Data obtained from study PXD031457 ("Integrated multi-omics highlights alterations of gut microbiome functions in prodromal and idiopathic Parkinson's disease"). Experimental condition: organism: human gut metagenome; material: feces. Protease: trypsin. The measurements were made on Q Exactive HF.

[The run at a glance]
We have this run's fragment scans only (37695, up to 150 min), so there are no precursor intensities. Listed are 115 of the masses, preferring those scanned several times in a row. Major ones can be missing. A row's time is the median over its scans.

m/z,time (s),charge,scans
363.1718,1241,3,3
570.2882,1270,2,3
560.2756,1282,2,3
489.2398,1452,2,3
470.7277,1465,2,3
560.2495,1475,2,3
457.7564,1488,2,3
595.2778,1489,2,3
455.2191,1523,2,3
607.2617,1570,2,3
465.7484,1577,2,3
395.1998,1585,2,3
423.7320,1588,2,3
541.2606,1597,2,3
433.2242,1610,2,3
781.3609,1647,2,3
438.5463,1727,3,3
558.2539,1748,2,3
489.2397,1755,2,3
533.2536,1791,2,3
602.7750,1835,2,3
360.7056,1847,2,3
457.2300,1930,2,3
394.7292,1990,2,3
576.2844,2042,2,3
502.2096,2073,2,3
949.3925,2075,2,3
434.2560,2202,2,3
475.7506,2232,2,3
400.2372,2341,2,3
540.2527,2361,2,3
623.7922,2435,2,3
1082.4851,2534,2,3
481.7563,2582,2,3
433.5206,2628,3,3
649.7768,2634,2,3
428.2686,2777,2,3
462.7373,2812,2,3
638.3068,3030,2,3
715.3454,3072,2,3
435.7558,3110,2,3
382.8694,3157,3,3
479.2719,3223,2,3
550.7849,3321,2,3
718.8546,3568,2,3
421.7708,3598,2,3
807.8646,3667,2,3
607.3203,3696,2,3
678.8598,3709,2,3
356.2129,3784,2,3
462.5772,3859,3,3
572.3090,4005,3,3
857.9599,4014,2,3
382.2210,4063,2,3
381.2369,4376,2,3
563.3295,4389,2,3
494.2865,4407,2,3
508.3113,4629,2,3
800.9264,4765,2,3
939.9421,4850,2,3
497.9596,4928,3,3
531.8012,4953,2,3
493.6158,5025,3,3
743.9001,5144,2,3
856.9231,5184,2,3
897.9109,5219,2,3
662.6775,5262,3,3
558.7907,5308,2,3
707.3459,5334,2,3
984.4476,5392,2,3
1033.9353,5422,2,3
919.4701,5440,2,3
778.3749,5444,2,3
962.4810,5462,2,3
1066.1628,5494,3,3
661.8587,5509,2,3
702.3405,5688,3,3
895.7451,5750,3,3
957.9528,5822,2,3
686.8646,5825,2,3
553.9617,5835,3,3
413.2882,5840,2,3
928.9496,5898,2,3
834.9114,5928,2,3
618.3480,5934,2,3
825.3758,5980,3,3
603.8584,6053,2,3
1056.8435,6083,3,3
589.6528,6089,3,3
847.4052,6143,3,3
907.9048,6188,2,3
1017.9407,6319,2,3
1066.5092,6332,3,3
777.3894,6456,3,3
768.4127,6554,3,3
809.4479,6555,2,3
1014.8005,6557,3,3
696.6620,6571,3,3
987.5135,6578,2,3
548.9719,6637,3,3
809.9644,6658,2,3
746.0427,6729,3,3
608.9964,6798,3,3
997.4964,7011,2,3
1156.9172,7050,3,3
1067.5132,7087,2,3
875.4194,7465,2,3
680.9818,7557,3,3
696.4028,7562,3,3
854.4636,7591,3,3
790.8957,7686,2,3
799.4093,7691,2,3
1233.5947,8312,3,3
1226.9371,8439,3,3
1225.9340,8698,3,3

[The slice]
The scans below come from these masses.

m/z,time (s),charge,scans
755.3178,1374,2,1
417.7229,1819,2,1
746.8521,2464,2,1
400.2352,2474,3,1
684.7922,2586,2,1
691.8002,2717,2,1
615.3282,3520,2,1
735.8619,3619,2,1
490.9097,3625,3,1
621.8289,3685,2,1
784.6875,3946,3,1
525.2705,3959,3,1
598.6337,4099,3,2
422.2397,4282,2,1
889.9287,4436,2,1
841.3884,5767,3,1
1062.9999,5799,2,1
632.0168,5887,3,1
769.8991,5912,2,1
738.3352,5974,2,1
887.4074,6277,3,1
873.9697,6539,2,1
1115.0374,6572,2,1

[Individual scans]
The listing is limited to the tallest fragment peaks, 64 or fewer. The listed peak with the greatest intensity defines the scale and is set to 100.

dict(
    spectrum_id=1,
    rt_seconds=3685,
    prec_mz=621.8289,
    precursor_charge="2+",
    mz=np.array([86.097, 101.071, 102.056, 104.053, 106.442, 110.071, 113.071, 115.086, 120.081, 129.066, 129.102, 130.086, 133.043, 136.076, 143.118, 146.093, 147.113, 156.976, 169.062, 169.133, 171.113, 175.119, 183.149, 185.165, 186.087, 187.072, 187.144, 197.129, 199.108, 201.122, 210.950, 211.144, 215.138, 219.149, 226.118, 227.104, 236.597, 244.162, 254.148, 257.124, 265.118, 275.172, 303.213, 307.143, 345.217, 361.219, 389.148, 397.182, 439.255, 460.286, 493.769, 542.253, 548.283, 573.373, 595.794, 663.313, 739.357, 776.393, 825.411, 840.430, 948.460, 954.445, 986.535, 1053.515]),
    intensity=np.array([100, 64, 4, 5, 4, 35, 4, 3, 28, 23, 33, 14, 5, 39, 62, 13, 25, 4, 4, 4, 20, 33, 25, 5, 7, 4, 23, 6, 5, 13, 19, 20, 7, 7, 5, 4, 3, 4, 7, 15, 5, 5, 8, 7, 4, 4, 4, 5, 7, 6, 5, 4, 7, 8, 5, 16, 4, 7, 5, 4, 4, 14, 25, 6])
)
Plausible peptides:
1) AGQPLIDC(cam)IQK, probability 0.99
Peak annotations: 86.097 -> Imm-L/I, 101.071 -> a2, 129.066 -> b2, 129.102 -> y1-H2O, 130.086 -> y1-NH3, 133.043 -> Imm-C(cam), 147.113 -> y1, 257.124 -> b3, 275.172 -> y2, 389.148 -> int(IDC(cam)), 439.255 -> int(PLID), 493.769 -> y8++, 548.283 -> y4, 663.313 -> y5, 776.393 -> y6, 986.535 -> y8

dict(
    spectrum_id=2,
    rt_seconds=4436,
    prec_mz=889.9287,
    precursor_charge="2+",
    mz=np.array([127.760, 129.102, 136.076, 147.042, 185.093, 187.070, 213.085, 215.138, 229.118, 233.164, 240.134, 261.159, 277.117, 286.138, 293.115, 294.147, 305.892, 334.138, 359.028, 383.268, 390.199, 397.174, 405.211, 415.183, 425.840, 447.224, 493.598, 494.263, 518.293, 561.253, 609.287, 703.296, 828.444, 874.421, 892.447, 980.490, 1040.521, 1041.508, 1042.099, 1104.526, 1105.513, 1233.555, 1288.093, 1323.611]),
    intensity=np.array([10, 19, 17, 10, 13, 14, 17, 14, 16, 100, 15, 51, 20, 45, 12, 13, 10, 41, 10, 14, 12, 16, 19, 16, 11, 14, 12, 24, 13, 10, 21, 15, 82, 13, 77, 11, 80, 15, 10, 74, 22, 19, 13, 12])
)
Plausible peptides:
1) LFEGVEPDPSVDTVM(ox)K, probability 0.99
Peak annotations: 129.102 -> y1-H2O, 185.093 -> int(PS), 187.070 -> int(EG), 213.085 -> int(PD), 229.118 -> int(VE), 233.164 -> a2, 261.159 -> b2, 277.117 -> y2-NH3, 286.138 -> int(EGV), 294.147 -> y2, 334.138 -> int(FEG), 390.199 -> b3, 415.183 -> int(EGVE), 447.224 -> b4, 494.263 -> y4, 609.287 -> y5, 828.444 -> y8-CH4SO, 874.421 -> y8-H2O, 892.447 -> y8, 1040.521 -> y10-CH4SO, 1104.526 -> y10, 1233.555 -> y11

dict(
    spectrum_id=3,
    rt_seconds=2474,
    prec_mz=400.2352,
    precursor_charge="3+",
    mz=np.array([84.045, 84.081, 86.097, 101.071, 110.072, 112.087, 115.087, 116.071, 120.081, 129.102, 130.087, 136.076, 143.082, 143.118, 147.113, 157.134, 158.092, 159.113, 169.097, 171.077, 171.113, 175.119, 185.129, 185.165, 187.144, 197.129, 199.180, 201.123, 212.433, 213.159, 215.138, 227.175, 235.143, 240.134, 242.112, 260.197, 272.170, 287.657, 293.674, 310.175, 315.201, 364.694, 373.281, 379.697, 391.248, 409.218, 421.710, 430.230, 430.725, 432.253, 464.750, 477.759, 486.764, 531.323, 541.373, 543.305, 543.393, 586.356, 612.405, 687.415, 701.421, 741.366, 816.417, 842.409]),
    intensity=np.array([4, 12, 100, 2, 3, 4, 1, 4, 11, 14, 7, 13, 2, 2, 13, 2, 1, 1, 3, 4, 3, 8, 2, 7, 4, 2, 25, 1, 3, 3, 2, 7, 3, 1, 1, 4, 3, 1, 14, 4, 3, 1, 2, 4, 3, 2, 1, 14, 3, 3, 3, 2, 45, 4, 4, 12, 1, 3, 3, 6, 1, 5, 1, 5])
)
Plausible peptides:
1) IILTGDRPTGR, probability 0.90
Peak annotations: 86.097 -> Imm-L/I, 112.087 -> Imm-R-NH3, 158.092 -> y1-NH3, 175.119 -> y1, 187.144 -> int(LT-CO), 197.129 -> int(LT-H2O), 199.180 -> a2, 215.138 -> int(LT), 227.175 -> b2, 293.674 -> y5++, 379.697 -> y7++, 421.710 -> y8-NH3++, 477.759 -> y9-H2O++, 486.764 -> y9++, 543.305 -> y10++, 741.366 -> y7-NH3, 842.409 -> y8-NH3

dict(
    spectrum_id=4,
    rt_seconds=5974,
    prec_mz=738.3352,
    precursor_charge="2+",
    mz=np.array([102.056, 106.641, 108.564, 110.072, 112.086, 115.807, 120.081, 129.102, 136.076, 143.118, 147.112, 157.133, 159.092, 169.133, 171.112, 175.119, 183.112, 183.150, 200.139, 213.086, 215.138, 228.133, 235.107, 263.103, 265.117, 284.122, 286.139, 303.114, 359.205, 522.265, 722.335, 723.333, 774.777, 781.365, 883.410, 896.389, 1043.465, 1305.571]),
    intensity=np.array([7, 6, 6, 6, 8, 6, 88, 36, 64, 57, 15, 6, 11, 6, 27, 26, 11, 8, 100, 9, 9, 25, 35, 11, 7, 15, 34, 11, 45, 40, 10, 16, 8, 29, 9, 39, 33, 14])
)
Plausible peptides:
1) GIDFFDC(cam)VYPSR, probability 0.99
Peak annotations: 112.086 -> Imm-R-NH3, 120.081 -> Imm-F, 136.076 -> Imm-Y, 143.118 -> a2, 171.112 -> b2, 175.119 -> y1, 235.107 -> int(DF-CO), 263.103 -> int(DF), 286.139 -> b3, 359.205 -> y3, 522.265 -> y4, 781.365 -> y6, 896.389 -> y7, 1043.465 -> y8, 1305.571 -> y10

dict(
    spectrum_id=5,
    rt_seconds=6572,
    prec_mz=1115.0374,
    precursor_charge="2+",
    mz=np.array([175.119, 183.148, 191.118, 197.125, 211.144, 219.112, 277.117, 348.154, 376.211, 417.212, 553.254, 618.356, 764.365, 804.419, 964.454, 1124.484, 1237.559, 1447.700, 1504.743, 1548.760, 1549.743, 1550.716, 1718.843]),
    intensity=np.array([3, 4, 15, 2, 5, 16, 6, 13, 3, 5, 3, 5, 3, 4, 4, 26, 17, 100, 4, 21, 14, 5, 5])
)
Plausible peptides:
1) AFEYGLTPIIC(cam)C(cam)GETLTQR, probability 0.99
Peak annotations: 175.119 -> y1, 183.148 -> int(PI-CO), 191.118 -> a2, 211.144 -> int(PI), 219.112 -> b2, 277.117 -> int(FE), 348.154 -> b3, 618.356 -> y5, 764.365 -> b7-H2O, 804.419 -> y7, 964.454 -> y8, 1124.484 -> y9, 1237.559 -> y10, 1447.700 -> y12, 1548.760 -> y13, 1718.843 -> y15

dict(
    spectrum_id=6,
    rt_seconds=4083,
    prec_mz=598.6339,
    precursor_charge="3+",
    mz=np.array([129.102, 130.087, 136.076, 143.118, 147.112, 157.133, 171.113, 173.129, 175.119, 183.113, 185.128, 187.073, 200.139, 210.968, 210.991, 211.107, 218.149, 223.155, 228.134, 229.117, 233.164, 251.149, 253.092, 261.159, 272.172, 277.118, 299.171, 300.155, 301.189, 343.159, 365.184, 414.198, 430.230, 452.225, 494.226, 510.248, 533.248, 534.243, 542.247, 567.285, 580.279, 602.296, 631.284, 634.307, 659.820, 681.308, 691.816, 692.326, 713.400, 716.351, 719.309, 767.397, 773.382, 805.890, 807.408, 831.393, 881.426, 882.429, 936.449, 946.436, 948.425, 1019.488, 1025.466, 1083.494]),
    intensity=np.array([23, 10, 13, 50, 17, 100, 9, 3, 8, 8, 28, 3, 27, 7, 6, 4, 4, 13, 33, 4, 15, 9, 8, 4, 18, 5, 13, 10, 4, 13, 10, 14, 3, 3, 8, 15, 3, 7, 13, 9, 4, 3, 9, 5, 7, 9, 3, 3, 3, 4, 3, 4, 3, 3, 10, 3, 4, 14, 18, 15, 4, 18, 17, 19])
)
Plausible peptides:
1) ALNLDAIHDTVHEM(ox)AK, probability 0.99
Peak annotations: 129.102 -> y1-H2O, 130.087 -> y1-NH3, 147.112 -> y1, 157.133 -> a2, 185.128 -> b2, 200.139 -> y2-H2O, 218.149 -> y2, 299.171 -> b3, 300.155 -> int(LDA), 301.189 -> y3-CH4SO, 343.159 -> int(NLD), 365.184 -> y3, 414.198 -> int(NLDA), 430.230 -> y4-CH4SO, 494.226 -> y4, 510.248 -> y9-CH4SO++, 542.247 -> y9++, 567.285 -> y5-CH4SO, 631.284 -> y5, 634.307 -> y11++, 659.820 -> y12-CH4SO++, 691.816 -> y12++, 831.393 -> y7, 882.429 -> y8-CH4SO, 946.436 -> y8, 1019.488 -> y9-CH4SO, 1083.494 -> y9
Further peaks fit a co-eluting peptide: IFENLQNYR, charge 2, m/z 598.81; its peaks: 175.119 -> y1, 261.159 -> b2, 452.225 -> y3, 580.279 -> y4, 807.408 -> y6, 936.449 -> y7

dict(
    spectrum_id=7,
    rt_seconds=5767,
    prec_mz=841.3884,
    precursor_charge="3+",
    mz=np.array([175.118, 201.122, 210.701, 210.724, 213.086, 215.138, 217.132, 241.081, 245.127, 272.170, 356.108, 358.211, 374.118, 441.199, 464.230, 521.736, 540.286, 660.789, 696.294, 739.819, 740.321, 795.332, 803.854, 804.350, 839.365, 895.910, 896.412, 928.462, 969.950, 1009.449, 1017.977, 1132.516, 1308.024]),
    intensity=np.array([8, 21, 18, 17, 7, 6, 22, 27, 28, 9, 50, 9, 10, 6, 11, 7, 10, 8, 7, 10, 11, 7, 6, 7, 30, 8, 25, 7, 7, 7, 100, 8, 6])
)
Plausible peptides:
1) EEDIPFLAQSAYDDAC(cam)RPGNPR selected as M+1, probability 0.99
Peak annotations: 175.118 -> y1, 217.132 -> int(PF-CO), 241.081 -> b2-H2O, 245.127 -> int(PF), 272.170 -> y2, 356.108 -> b3-H2O, 358.211 -> int(IPF), 374.118 -> b3, 464.230 -> y8++, 521.736 -> y9++, 540.286 -> y5, 660.789 -> y11++, 739.819 -> y13++, 740.321 -> y13++ isotope, 795.332 -> y14-NH3++, 803.854 -> y14++, 804.350 -> y14++ isotope, 839.365 -> y15++, 895.910 -> y16++, 896.412 -> y16++ isotope, 1009.449 -> y18-NH3++, 1017.977 -> y18++

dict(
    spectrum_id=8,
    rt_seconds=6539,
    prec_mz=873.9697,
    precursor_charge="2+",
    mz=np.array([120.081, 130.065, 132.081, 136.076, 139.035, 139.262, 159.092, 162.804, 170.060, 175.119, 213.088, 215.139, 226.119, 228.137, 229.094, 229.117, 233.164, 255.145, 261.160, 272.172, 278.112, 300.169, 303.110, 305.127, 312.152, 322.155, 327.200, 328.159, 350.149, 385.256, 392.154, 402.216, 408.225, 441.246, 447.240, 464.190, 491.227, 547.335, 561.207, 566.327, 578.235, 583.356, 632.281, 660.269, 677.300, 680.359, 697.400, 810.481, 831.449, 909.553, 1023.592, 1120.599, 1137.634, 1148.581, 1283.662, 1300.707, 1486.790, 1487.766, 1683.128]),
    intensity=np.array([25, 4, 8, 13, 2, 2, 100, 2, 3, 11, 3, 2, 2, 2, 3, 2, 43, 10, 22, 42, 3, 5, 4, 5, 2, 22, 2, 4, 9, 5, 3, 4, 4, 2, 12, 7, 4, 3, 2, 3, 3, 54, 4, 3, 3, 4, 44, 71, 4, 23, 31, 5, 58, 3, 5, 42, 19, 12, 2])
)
Plausible peptides:
1) FIWYNNVINPTLPR, probability 0.99
Peak annotations: 120.081 -> Imm-F, 136.076 -> Imm-Y, 159.092 -> Imm-W, 175.119 -> y1, 215.139 -> int(TL), 229.094 -> int(NN), 233.164 -> a2, 255.145 -> y2-NH3, 261.160 -> b2, 272.172 -> y2, 278.112 -> int(YN), 300.169 -> int(IW), 322.155 -> int(WY-CO), 327.200 -> int(NVI), 328.159 -> int(NNV), 350.149 -> int(WY), 385.256 -> y3, 392.154 -> int(YNN), 441.246 -> int(NNVI), 447.240 -> b3, 464.190 -> int(WYN), 491.227 -> int(YNNV), 566.327 -> y5-NH3, 578.235 -> int(WYNN), 583.356 -> y5, 697.400 -> y6, 810.481 -> y7, 909.553 -> y8, 1023.592 -> y9, 1120.599 -> y10-NH3, 1137.634 -> y10, 1283.662 -> y11-NH3, 1300.707 -> y11, 1486.790 -> y12

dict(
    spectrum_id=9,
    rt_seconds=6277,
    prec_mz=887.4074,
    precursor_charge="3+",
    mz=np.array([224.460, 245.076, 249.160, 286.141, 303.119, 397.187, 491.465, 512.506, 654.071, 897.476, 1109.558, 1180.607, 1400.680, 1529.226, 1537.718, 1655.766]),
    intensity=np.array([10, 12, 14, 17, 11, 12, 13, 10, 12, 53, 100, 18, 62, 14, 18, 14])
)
Plausible peptides:
1) AVDEM(ox)GNAATFHGYAPDLGYEFLR, probability 0.80
2) SVDEMGNAATFHGYAPDLGYEFLR, probability 0.05
The fragments do not clearly separate these candidates.
Peak annotations (top candidate): 245.076 -> int(DE), 286.141 -> b3, 897.476 -> y7, 1109.558 -> y9, 1180.607 -> y10, 1400.680 -> y12, 1537.718 -> y13

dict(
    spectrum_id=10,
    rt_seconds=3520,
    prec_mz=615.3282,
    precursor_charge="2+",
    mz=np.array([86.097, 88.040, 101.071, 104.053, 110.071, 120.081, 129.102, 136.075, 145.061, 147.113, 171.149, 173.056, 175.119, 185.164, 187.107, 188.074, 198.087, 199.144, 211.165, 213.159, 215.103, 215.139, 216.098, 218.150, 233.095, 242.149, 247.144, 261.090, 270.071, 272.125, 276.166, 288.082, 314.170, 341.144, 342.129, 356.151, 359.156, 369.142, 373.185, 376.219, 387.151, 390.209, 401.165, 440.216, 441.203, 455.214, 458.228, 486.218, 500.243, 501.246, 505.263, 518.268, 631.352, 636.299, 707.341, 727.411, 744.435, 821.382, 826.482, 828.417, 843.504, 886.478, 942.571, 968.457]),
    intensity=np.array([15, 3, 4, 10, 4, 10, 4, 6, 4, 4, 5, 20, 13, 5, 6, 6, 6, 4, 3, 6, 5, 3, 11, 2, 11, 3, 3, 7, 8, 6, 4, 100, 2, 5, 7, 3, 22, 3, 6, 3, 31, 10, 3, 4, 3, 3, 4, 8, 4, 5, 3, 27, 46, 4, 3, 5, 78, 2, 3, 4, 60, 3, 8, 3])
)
Plausible peptides:
1) DGDVVLLQNTR, probability 0.99
Peak annotations: 86.097 -> Imm-L/I, 88.040 -> a1, 101.071 -> Imm-Q, 145.061 -> a2, 171.149 -> int(VV-CO), 173.056 -> b2, 175.119 -> y1, 185.164 -> int(VL-CO), 187.107 -> int(DV-CO), 198.087 -> int(NT-H2O), 199.144 -> int(VV), 213.159 -> int(VL), 215.103 -> int(DV), 216.098 -> int(NT), 242.149 -> int(LQ), 270.071 -> b3-H2O, 272.125 -> int(GDV), 276.166 -> y2, 288.082 -> b3, 314.170 -> int(DVV), 359.156 -> a4, 369.142 -> b4-H2O, 373.185 -> y3-NH3, 387.151 -> b4, 390.209 -> y3, 486.218 -> b5, 501.246 -> y4-NH3, 518.268 -> y4, 631.352 -> y5, 727.411 -> y6-NH3, 744.435 -> y6, 826.482 -> y7-NH3, 843.504 -> y7, 942.571 -> y8

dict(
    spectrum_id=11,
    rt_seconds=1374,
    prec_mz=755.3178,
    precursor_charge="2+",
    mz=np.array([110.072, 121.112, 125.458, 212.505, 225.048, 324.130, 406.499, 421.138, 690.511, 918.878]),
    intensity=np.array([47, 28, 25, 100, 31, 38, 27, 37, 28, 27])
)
Plausible peptides:
1) HEGTTSFQDC(cam)EAK, probability 0.60
Peak annotations: 110.072 -> Imm-H, 324.130 -> b3

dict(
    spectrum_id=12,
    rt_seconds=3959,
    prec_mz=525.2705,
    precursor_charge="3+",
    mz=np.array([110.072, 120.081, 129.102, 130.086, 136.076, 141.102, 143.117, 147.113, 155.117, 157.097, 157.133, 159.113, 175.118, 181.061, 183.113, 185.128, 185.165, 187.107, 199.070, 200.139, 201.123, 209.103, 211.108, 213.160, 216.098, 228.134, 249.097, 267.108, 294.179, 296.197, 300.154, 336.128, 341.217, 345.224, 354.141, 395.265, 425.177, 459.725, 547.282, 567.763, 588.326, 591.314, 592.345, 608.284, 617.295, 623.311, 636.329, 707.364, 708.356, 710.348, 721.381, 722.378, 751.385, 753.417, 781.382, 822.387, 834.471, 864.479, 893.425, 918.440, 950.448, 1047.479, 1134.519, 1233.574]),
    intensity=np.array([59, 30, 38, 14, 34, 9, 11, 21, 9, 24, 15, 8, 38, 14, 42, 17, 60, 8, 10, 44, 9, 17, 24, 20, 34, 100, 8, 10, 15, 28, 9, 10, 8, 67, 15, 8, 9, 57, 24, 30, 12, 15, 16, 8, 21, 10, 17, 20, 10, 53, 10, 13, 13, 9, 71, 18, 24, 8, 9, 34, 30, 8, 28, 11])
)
Plausible peptides:
1) LNIVSEHAYSDGLR, probability 0.99
Peak annotations: 110.072 -> Imm-H, 136.076 -> Imm-Y, 159.113 -> int(VS-CO), 175.118 -> y1, 185.165 -> int(IV-CO), 187.107 -> int(VS), 200.139 -> a2, 209.103 -> int(HA), 211.108 -> b2-NH3, 213.160 -> int(IV), 228.134 -> b2, 249.097 -> int(EH-H2O), 267.108 -> int(EH), 336.128 -> int(SEH-H2O), 341.217 -> b3, 345.224 -> y3, 354.141 -> int(SEH), 425.177 -> int(SEHA), 459.725 -> y8++, 547.282 -> y5, 567.763 -> y10++, 608.284 -> y11-H2O++, 617.295 -> y11++, 710.348 -> y6, 781.382 -> y7, 918.440 -> y8, 1047.479 -> y9, 1134.519 -> y10, 1233.574 -> y11

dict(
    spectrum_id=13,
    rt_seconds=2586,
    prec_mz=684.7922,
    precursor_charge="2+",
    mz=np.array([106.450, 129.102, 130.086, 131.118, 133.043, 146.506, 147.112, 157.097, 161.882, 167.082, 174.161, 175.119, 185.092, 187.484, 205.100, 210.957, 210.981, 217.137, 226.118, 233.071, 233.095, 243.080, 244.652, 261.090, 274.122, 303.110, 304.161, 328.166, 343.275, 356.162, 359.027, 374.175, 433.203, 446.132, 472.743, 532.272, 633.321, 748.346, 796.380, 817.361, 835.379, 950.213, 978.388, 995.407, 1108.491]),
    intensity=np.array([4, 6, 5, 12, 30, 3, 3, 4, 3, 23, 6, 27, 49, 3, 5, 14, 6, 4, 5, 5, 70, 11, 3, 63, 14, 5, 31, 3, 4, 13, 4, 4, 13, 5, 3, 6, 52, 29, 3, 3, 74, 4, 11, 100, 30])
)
Plausible peptides:
1) EMIC(cam)SDTVEER, probability 0.99
Peak annotations: 133.043 -> Imm-C(cam), 175.119 -> y1, 233.095 -> a2, 243.080 -> b2-H2O, 261.090 -> b2, 274.122 -> int(IC(cam)), 304.161 -> y2, 356.162 -> b3-H2O, 374.175 -> b3, 433.203 -> y3, 532.272 -> y4, 633.321 -> y5, 748.346 -> y6, 817.361 -> y7-H2O, 835.379 -> y7, 978.388 -> y8-NH3, 995.407 -> y8, 1108.491 -> y9

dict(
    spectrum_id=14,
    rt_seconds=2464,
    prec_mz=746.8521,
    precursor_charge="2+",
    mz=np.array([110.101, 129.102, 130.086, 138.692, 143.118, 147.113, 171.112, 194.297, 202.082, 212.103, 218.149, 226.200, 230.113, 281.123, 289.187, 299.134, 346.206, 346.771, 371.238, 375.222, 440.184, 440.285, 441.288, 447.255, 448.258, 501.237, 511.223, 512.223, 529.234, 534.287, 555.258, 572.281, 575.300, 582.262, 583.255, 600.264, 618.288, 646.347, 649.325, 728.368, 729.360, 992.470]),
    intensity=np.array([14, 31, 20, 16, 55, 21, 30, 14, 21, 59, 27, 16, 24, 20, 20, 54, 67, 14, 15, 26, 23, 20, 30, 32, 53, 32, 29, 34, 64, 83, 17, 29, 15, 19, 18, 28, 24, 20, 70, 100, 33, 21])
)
Plausible peptides: no peptide assigned

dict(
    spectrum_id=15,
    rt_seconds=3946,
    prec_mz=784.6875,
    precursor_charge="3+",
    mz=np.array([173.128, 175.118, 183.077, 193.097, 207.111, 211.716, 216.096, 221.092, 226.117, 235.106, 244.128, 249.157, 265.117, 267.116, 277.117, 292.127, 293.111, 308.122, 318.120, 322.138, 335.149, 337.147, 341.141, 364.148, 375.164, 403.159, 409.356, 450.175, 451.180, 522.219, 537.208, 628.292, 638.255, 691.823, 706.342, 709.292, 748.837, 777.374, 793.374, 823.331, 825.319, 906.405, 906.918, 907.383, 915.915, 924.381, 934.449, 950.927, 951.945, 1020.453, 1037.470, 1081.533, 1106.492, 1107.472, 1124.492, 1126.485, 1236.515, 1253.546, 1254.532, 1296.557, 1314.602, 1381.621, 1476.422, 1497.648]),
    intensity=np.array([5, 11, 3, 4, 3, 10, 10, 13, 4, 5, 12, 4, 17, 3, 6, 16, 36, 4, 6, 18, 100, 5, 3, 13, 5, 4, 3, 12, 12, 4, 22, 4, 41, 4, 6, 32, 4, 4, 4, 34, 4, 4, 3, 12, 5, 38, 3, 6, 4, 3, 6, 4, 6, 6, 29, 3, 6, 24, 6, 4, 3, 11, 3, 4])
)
Plausible peptides:
1) SAYEAGYIDKESLTNATSDC(cam)R selected as M+1, probability 0.99
Peak annotations: 175.118 -> y1, 193.097 -> int(GY-CO), 207.111 -> int(AY-CO), 216.096 -> int(TN), 221.092 -> int(GY), 235.106 -> int(AY), 244.128 -> int(DK), 265.117 -> int(YE-CO), 292.127 -> int(AGY), 293.111 -> int(YE), 318.120 -> y2-NH3, 322.138 -> b3, 335.149 -> y2, 364.148 -> int(AYE), 403.159 -> y7-H2O++, 450.175 -> y3, 451.180 -> b4, 522.219 -> b5, 537.208 -> y4, 638.255 -> y5, 709.292 -> y6, 748.837 -> y13++, 823.331 -> y7, 906.405 -> y16-H2O++, 906.918 -> y16-NH3++, 924.381 -> y8, 950.927 -> y17++, 1020.453 -> y9-NH3, 1037.470 -> y9, 1106.492 -> y10-H2O, 1107.472 -> y10-NH3, 1124.492 -> y10, 1236.515 -> y11-NH3, 1253.546 -> y11, 1296.557 -> b12-H2O, 1381.621 -> y12

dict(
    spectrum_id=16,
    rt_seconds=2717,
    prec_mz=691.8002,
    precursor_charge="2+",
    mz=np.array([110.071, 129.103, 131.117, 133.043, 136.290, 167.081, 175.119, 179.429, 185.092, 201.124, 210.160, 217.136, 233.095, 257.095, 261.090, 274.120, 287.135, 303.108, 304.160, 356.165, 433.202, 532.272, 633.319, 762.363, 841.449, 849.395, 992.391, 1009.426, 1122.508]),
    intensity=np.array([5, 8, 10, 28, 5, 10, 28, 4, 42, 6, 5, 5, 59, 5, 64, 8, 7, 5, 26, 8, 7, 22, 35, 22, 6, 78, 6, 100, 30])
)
Plausible peptides: not identified

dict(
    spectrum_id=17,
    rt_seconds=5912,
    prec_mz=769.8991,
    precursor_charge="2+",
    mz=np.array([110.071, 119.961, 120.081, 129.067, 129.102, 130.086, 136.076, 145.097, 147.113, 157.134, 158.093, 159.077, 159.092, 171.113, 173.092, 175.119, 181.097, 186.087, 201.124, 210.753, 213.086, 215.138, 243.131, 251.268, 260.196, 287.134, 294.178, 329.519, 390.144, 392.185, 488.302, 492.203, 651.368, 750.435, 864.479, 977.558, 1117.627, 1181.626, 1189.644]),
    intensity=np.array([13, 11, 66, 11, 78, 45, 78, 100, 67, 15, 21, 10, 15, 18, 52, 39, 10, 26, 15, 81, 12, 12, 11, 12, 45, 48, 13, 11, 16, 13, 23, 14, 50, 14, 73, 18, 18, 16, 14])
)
Plausible peptides:
1) TANAGM(ox)INVYDILK, probability 0.99
Peak annotations: 129.067 -> int(AG), 129.102 -> y1-H2O, 130.086 -> y1-NH3, 136.076 -> Imm-Y, 145.097 -> a2, 147.113 -> y1, 158.093 -> int(AN-CO), 173.092 -> b2, 186.087 -> int(AN), 260.196 -> y2, 287.134 -> b3, 390.144 -> int(NAGM(ox)), 488.302 -> y4, 492.203 -> int(NVYD), 651.368 -> y5, 750.435 -> y6, 864.479 -> y7, 977.558 -> y8, 1117.627 -> y10-CH4SO, 1181.626 -> y10

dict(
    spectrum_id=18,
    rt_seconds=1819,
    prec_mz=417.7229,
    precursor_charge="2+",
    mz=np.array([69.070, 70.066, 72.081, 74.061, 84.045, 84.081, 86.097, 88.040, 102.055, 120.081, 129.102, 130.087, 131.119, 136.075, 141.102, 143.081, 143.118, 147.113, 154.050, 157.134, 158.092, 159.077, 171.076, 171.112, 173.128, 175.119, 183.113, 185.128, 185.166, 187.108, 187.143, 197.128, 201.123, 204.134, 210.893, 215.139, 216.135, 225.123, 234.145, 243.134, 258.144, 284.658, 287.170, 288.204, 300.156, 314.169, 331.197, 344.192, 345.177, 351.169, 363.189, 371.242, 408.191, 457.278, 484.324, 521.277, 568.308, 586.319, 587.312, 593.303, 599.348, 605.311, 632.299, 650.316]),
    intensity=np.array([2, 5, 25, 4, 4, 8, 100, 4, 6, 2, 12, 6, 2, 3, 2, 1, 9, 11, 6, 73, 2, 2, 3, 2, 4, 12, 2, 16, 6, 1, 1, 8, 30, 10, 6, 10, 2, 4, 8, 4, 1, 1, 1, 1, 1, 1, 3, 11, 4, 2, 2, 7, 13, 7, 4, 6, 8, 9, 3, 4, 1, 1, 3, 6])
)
Plausible peptides:
1) AIEIGM(ox)GK, probability 0.99
Peak annotations: 84.045 -> Imm-E-H2O, 84.081 -> Imm-K-NH3, 86.097 -> Imm-L/I, 102.055 -> Imm-E, 129.102 -> y1-H2O, 130.087 -> y1-NH3, 143.118 -> int(IG-CO), 147.113 -> y1, 157.134 -> a2, 171.112 -> int(IG), 185.128 -> b2, 187.108 -> y2-NH3, 204.134 -> y2, 215.139 -> int(IE-CO), 225.123 -> int(IE-H2O), 243.134 -> int(IE), 287.170 -> y3-CH4SO, 300.156 -> int(EIG), 314.169 -> b3, 344.192 -> y4-CH4SO, 351.169 -> y3, 408.191 -> y4, 457.278 -> y5-CH4SO, 521.277 -> y5, 586.319 -> y6-CH4SO, 650.316 -> y6

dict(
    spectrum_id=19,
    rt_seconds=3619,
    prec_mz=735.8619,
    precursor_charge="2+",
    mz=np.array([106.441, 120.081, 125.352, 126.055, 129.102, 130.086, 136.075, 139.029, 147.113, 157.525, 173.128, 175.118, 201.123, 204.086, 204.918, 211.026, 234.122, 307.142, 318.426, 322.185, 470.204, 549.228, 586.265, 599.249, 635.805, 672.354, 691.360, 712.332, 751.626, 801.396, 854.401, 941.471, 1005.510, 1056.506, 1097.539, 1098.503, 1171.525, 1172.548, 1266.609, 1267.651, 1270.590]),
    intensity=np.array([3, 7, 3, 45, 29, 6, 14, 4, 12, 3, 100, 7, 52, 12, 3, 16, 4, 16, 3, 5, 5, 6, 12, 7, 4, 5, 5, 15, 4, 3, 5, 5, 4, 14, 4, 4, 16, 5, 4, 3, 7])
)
Plausible peptides:
1) SLVDDTKLEYC(cam)K, probability 0.99
Peak annotations: 129.102 -> y1-H2O, 130.086 -> y1-NH3, 136.075 -> Imm-Y, 147.113 -> y1, 173.128 -> a2, 201.123 -> b2, 307.142 -> y2, 470.204 -> y3, 586.265 -> y9++, 599.249 -> y4, 635.805 -> y10++, 712.332 -> y5, 941.471 -> y7, 1056.506 -> y8, 1171.525 -> y9, 1270.590 -> y10

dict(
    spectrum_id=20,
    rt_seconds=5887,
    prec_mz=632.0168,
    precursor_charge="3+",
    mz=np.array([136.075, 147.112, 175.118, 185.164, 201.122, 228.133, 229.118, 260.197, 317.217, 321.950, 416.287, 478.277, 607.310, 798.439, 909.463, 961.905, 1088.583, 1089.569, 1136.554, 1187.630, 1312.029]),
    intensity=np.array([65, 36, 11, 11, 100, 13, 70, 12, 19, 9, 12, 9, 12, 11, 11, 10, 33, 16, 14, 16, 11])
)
Plausible peptides: unknown

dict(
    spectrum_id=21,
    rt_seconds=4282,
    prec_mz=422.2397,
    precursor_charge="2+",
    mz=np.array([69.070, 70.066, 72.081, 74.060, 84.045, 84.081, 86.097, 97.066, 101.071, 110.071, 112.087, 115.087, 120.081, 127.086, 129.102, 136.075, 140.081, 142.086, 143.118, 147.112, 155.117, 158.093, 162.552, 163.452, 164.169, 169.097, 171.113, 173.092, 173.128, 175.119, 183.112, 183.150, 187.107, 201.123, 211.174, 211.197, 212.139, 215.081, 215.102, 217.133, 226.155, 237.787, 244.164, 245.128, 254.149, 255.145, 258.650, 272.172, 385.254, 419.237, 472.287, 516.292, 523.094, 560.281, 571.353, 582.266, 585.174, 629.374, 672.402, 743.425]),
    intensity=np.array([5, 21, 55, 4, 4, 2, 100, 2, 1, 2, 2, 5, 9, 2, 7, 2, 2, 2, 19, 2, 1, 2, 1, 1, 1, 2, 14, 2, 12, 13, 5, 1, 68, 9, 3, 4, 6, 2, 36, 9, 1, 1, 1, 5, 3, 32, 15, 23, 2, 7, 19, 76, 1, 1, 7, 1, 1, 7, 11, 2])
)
Plausible peptides:
1) DVIPFPR, probability 0.75
Peak annotations: 70.066 -> Imm-P, 72.081 -> Imm-V, 86.097 -> Imm-L/I, 112.087 -> Imm-R-NH3, 120.081 -> Imm-F, 158.093 -> y1-NH3, 175.119 -> y1, 187.107 -> a2, 215.102 -> b2, 217.133 -> int(PF-CO), 245.128 -> int(PF), 255.145 -> y2-NH3, 258.650 -> y4++, 272.172 -> y2, 419.237 -> y3, 516.292 -> y4, 629.374 -> y5

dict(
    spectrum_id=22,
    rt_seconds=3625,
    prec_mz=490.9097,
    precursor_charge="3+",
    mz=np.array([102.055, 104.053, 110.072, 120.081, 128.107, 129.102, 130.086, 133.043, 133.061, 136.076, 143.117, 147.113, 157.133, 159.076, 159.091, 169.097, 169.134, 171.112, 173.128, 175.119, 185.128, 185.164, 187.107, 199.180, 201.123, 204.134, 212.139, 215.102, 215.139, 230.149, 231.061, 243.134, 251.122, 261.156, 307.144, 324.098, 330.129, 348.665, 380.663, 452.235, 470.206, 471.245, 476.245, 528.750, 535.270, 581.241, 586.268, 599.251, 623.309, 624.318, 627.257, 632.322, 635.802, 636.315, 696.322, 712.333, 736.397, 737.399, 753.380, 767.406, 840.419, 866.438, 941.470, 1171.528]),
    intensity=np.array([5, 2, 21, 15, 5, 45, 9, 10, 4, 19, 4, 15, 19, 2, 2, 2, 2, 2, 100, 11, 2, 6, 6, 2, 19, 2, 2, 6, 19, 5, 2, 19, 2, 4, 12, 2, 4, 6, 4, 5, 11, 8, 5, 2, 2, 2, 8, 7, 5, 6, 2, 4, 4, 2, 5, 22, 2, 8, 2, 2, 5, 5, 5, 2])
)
Same neutral mass as scan 19, in a different charge state and at about the same time. Recurring here: scan 19's y2, y3, y4, y5, y7, y9, y9++ and y10++.
Plausible peptides:
1) SLVDDTKLEYC(cam)K, probability 0.99
Peak annotations: 102.055 -> Imm-E, 129.102 -> y1-H2O, 130.086 -> y1-NH3, 133.043 -> Imm-C(cam), 136.076 -> Imm-Y, 147.113 -> y1, 173.128 -> a2, 187.107 -> int(VD-CO), 201.123 -> b2, 212.139 -> int(TK-H2O), 215.102 -> int(VD), 215.139 -> int(LE-CO), 230.149 -> int(TK), 231.061 -> int(DD), 243.134 -> int(LE), 307.144 -> y2, 324.098 -> int(YC(cam)), 330.129 -> int(VDD), 470.206 -> y3, 471.245 -> y7++, 528.750 -> y8++, 581.241 -> y4-H2O, 586.268 -> y9++, 599.251 -> y4, 635.802 -> y10++, 712.333 -> y5, 941.470 -> y7, 1171.528 -> y9

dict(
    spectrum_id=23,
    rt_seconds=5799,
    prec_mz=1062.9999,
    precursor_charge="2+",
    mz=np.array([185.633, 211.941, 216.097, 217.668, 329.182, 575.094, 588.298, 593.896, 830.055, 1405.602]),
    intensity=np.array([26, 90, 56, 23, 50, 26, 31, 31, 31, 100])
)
Plausible peptides:
1) SQIIMFPGGFSAGDEPEGSAK, probability 0.60
Peak annotations: 216.097 -> b2, 329.182 -> b3, 588.298 -> y6, 1405.602 -> y15

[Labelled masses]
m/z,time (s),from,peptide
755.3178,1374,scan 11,HEGTTSFQDC(cam)EAK (uncertain)
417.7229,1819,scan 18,AIEIGM(ox)GK
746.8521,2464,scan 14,no label
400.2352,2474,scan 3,IILTGDRPTGR
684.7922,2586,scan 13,EMIC(cam)SDTVEER
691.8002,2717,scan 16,no label
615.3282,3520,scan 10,DGDVVLLQNTR
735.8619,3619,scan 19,SLVDDTKLEYC(cam)K
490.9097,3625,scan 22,SLVDDTKLEYC(cam)K
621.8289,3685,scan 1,AGQPLIDC(cam)IQK
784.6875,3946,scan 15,SAYEAGYIDKESLTNATSDC(cam)R selected as M+1
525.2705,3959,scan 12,LNIVSEHAYSDGLR
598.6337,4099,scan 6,ALNLDAIHDTVHEM(ox)AK
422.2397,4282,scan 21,DVIPFPR (uncertain)
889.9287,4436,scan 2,LFEGVEPDPSVDTVM(ox)K
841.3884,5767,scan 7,EEDIPFLAQSAYDDAC(cam)RPGNPR selected as M+1
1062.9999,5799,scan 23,SQIIMFPGGFSAGDEPEGSAK (uncertain)
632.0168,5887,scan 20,no label
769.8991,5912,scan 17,TANAGM(ox)INVYDILK
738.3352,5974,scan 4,GIDFFDC(cam)VYPSR
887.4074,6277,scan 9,AVDEM(ox)GNAATFHGYAPDLGYEFLR (uncertain)
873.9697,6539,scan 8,FIWYNNVINPTLPR
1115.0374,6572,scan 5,AFEYGLTPIIC(cam)C(cam)GETLTQR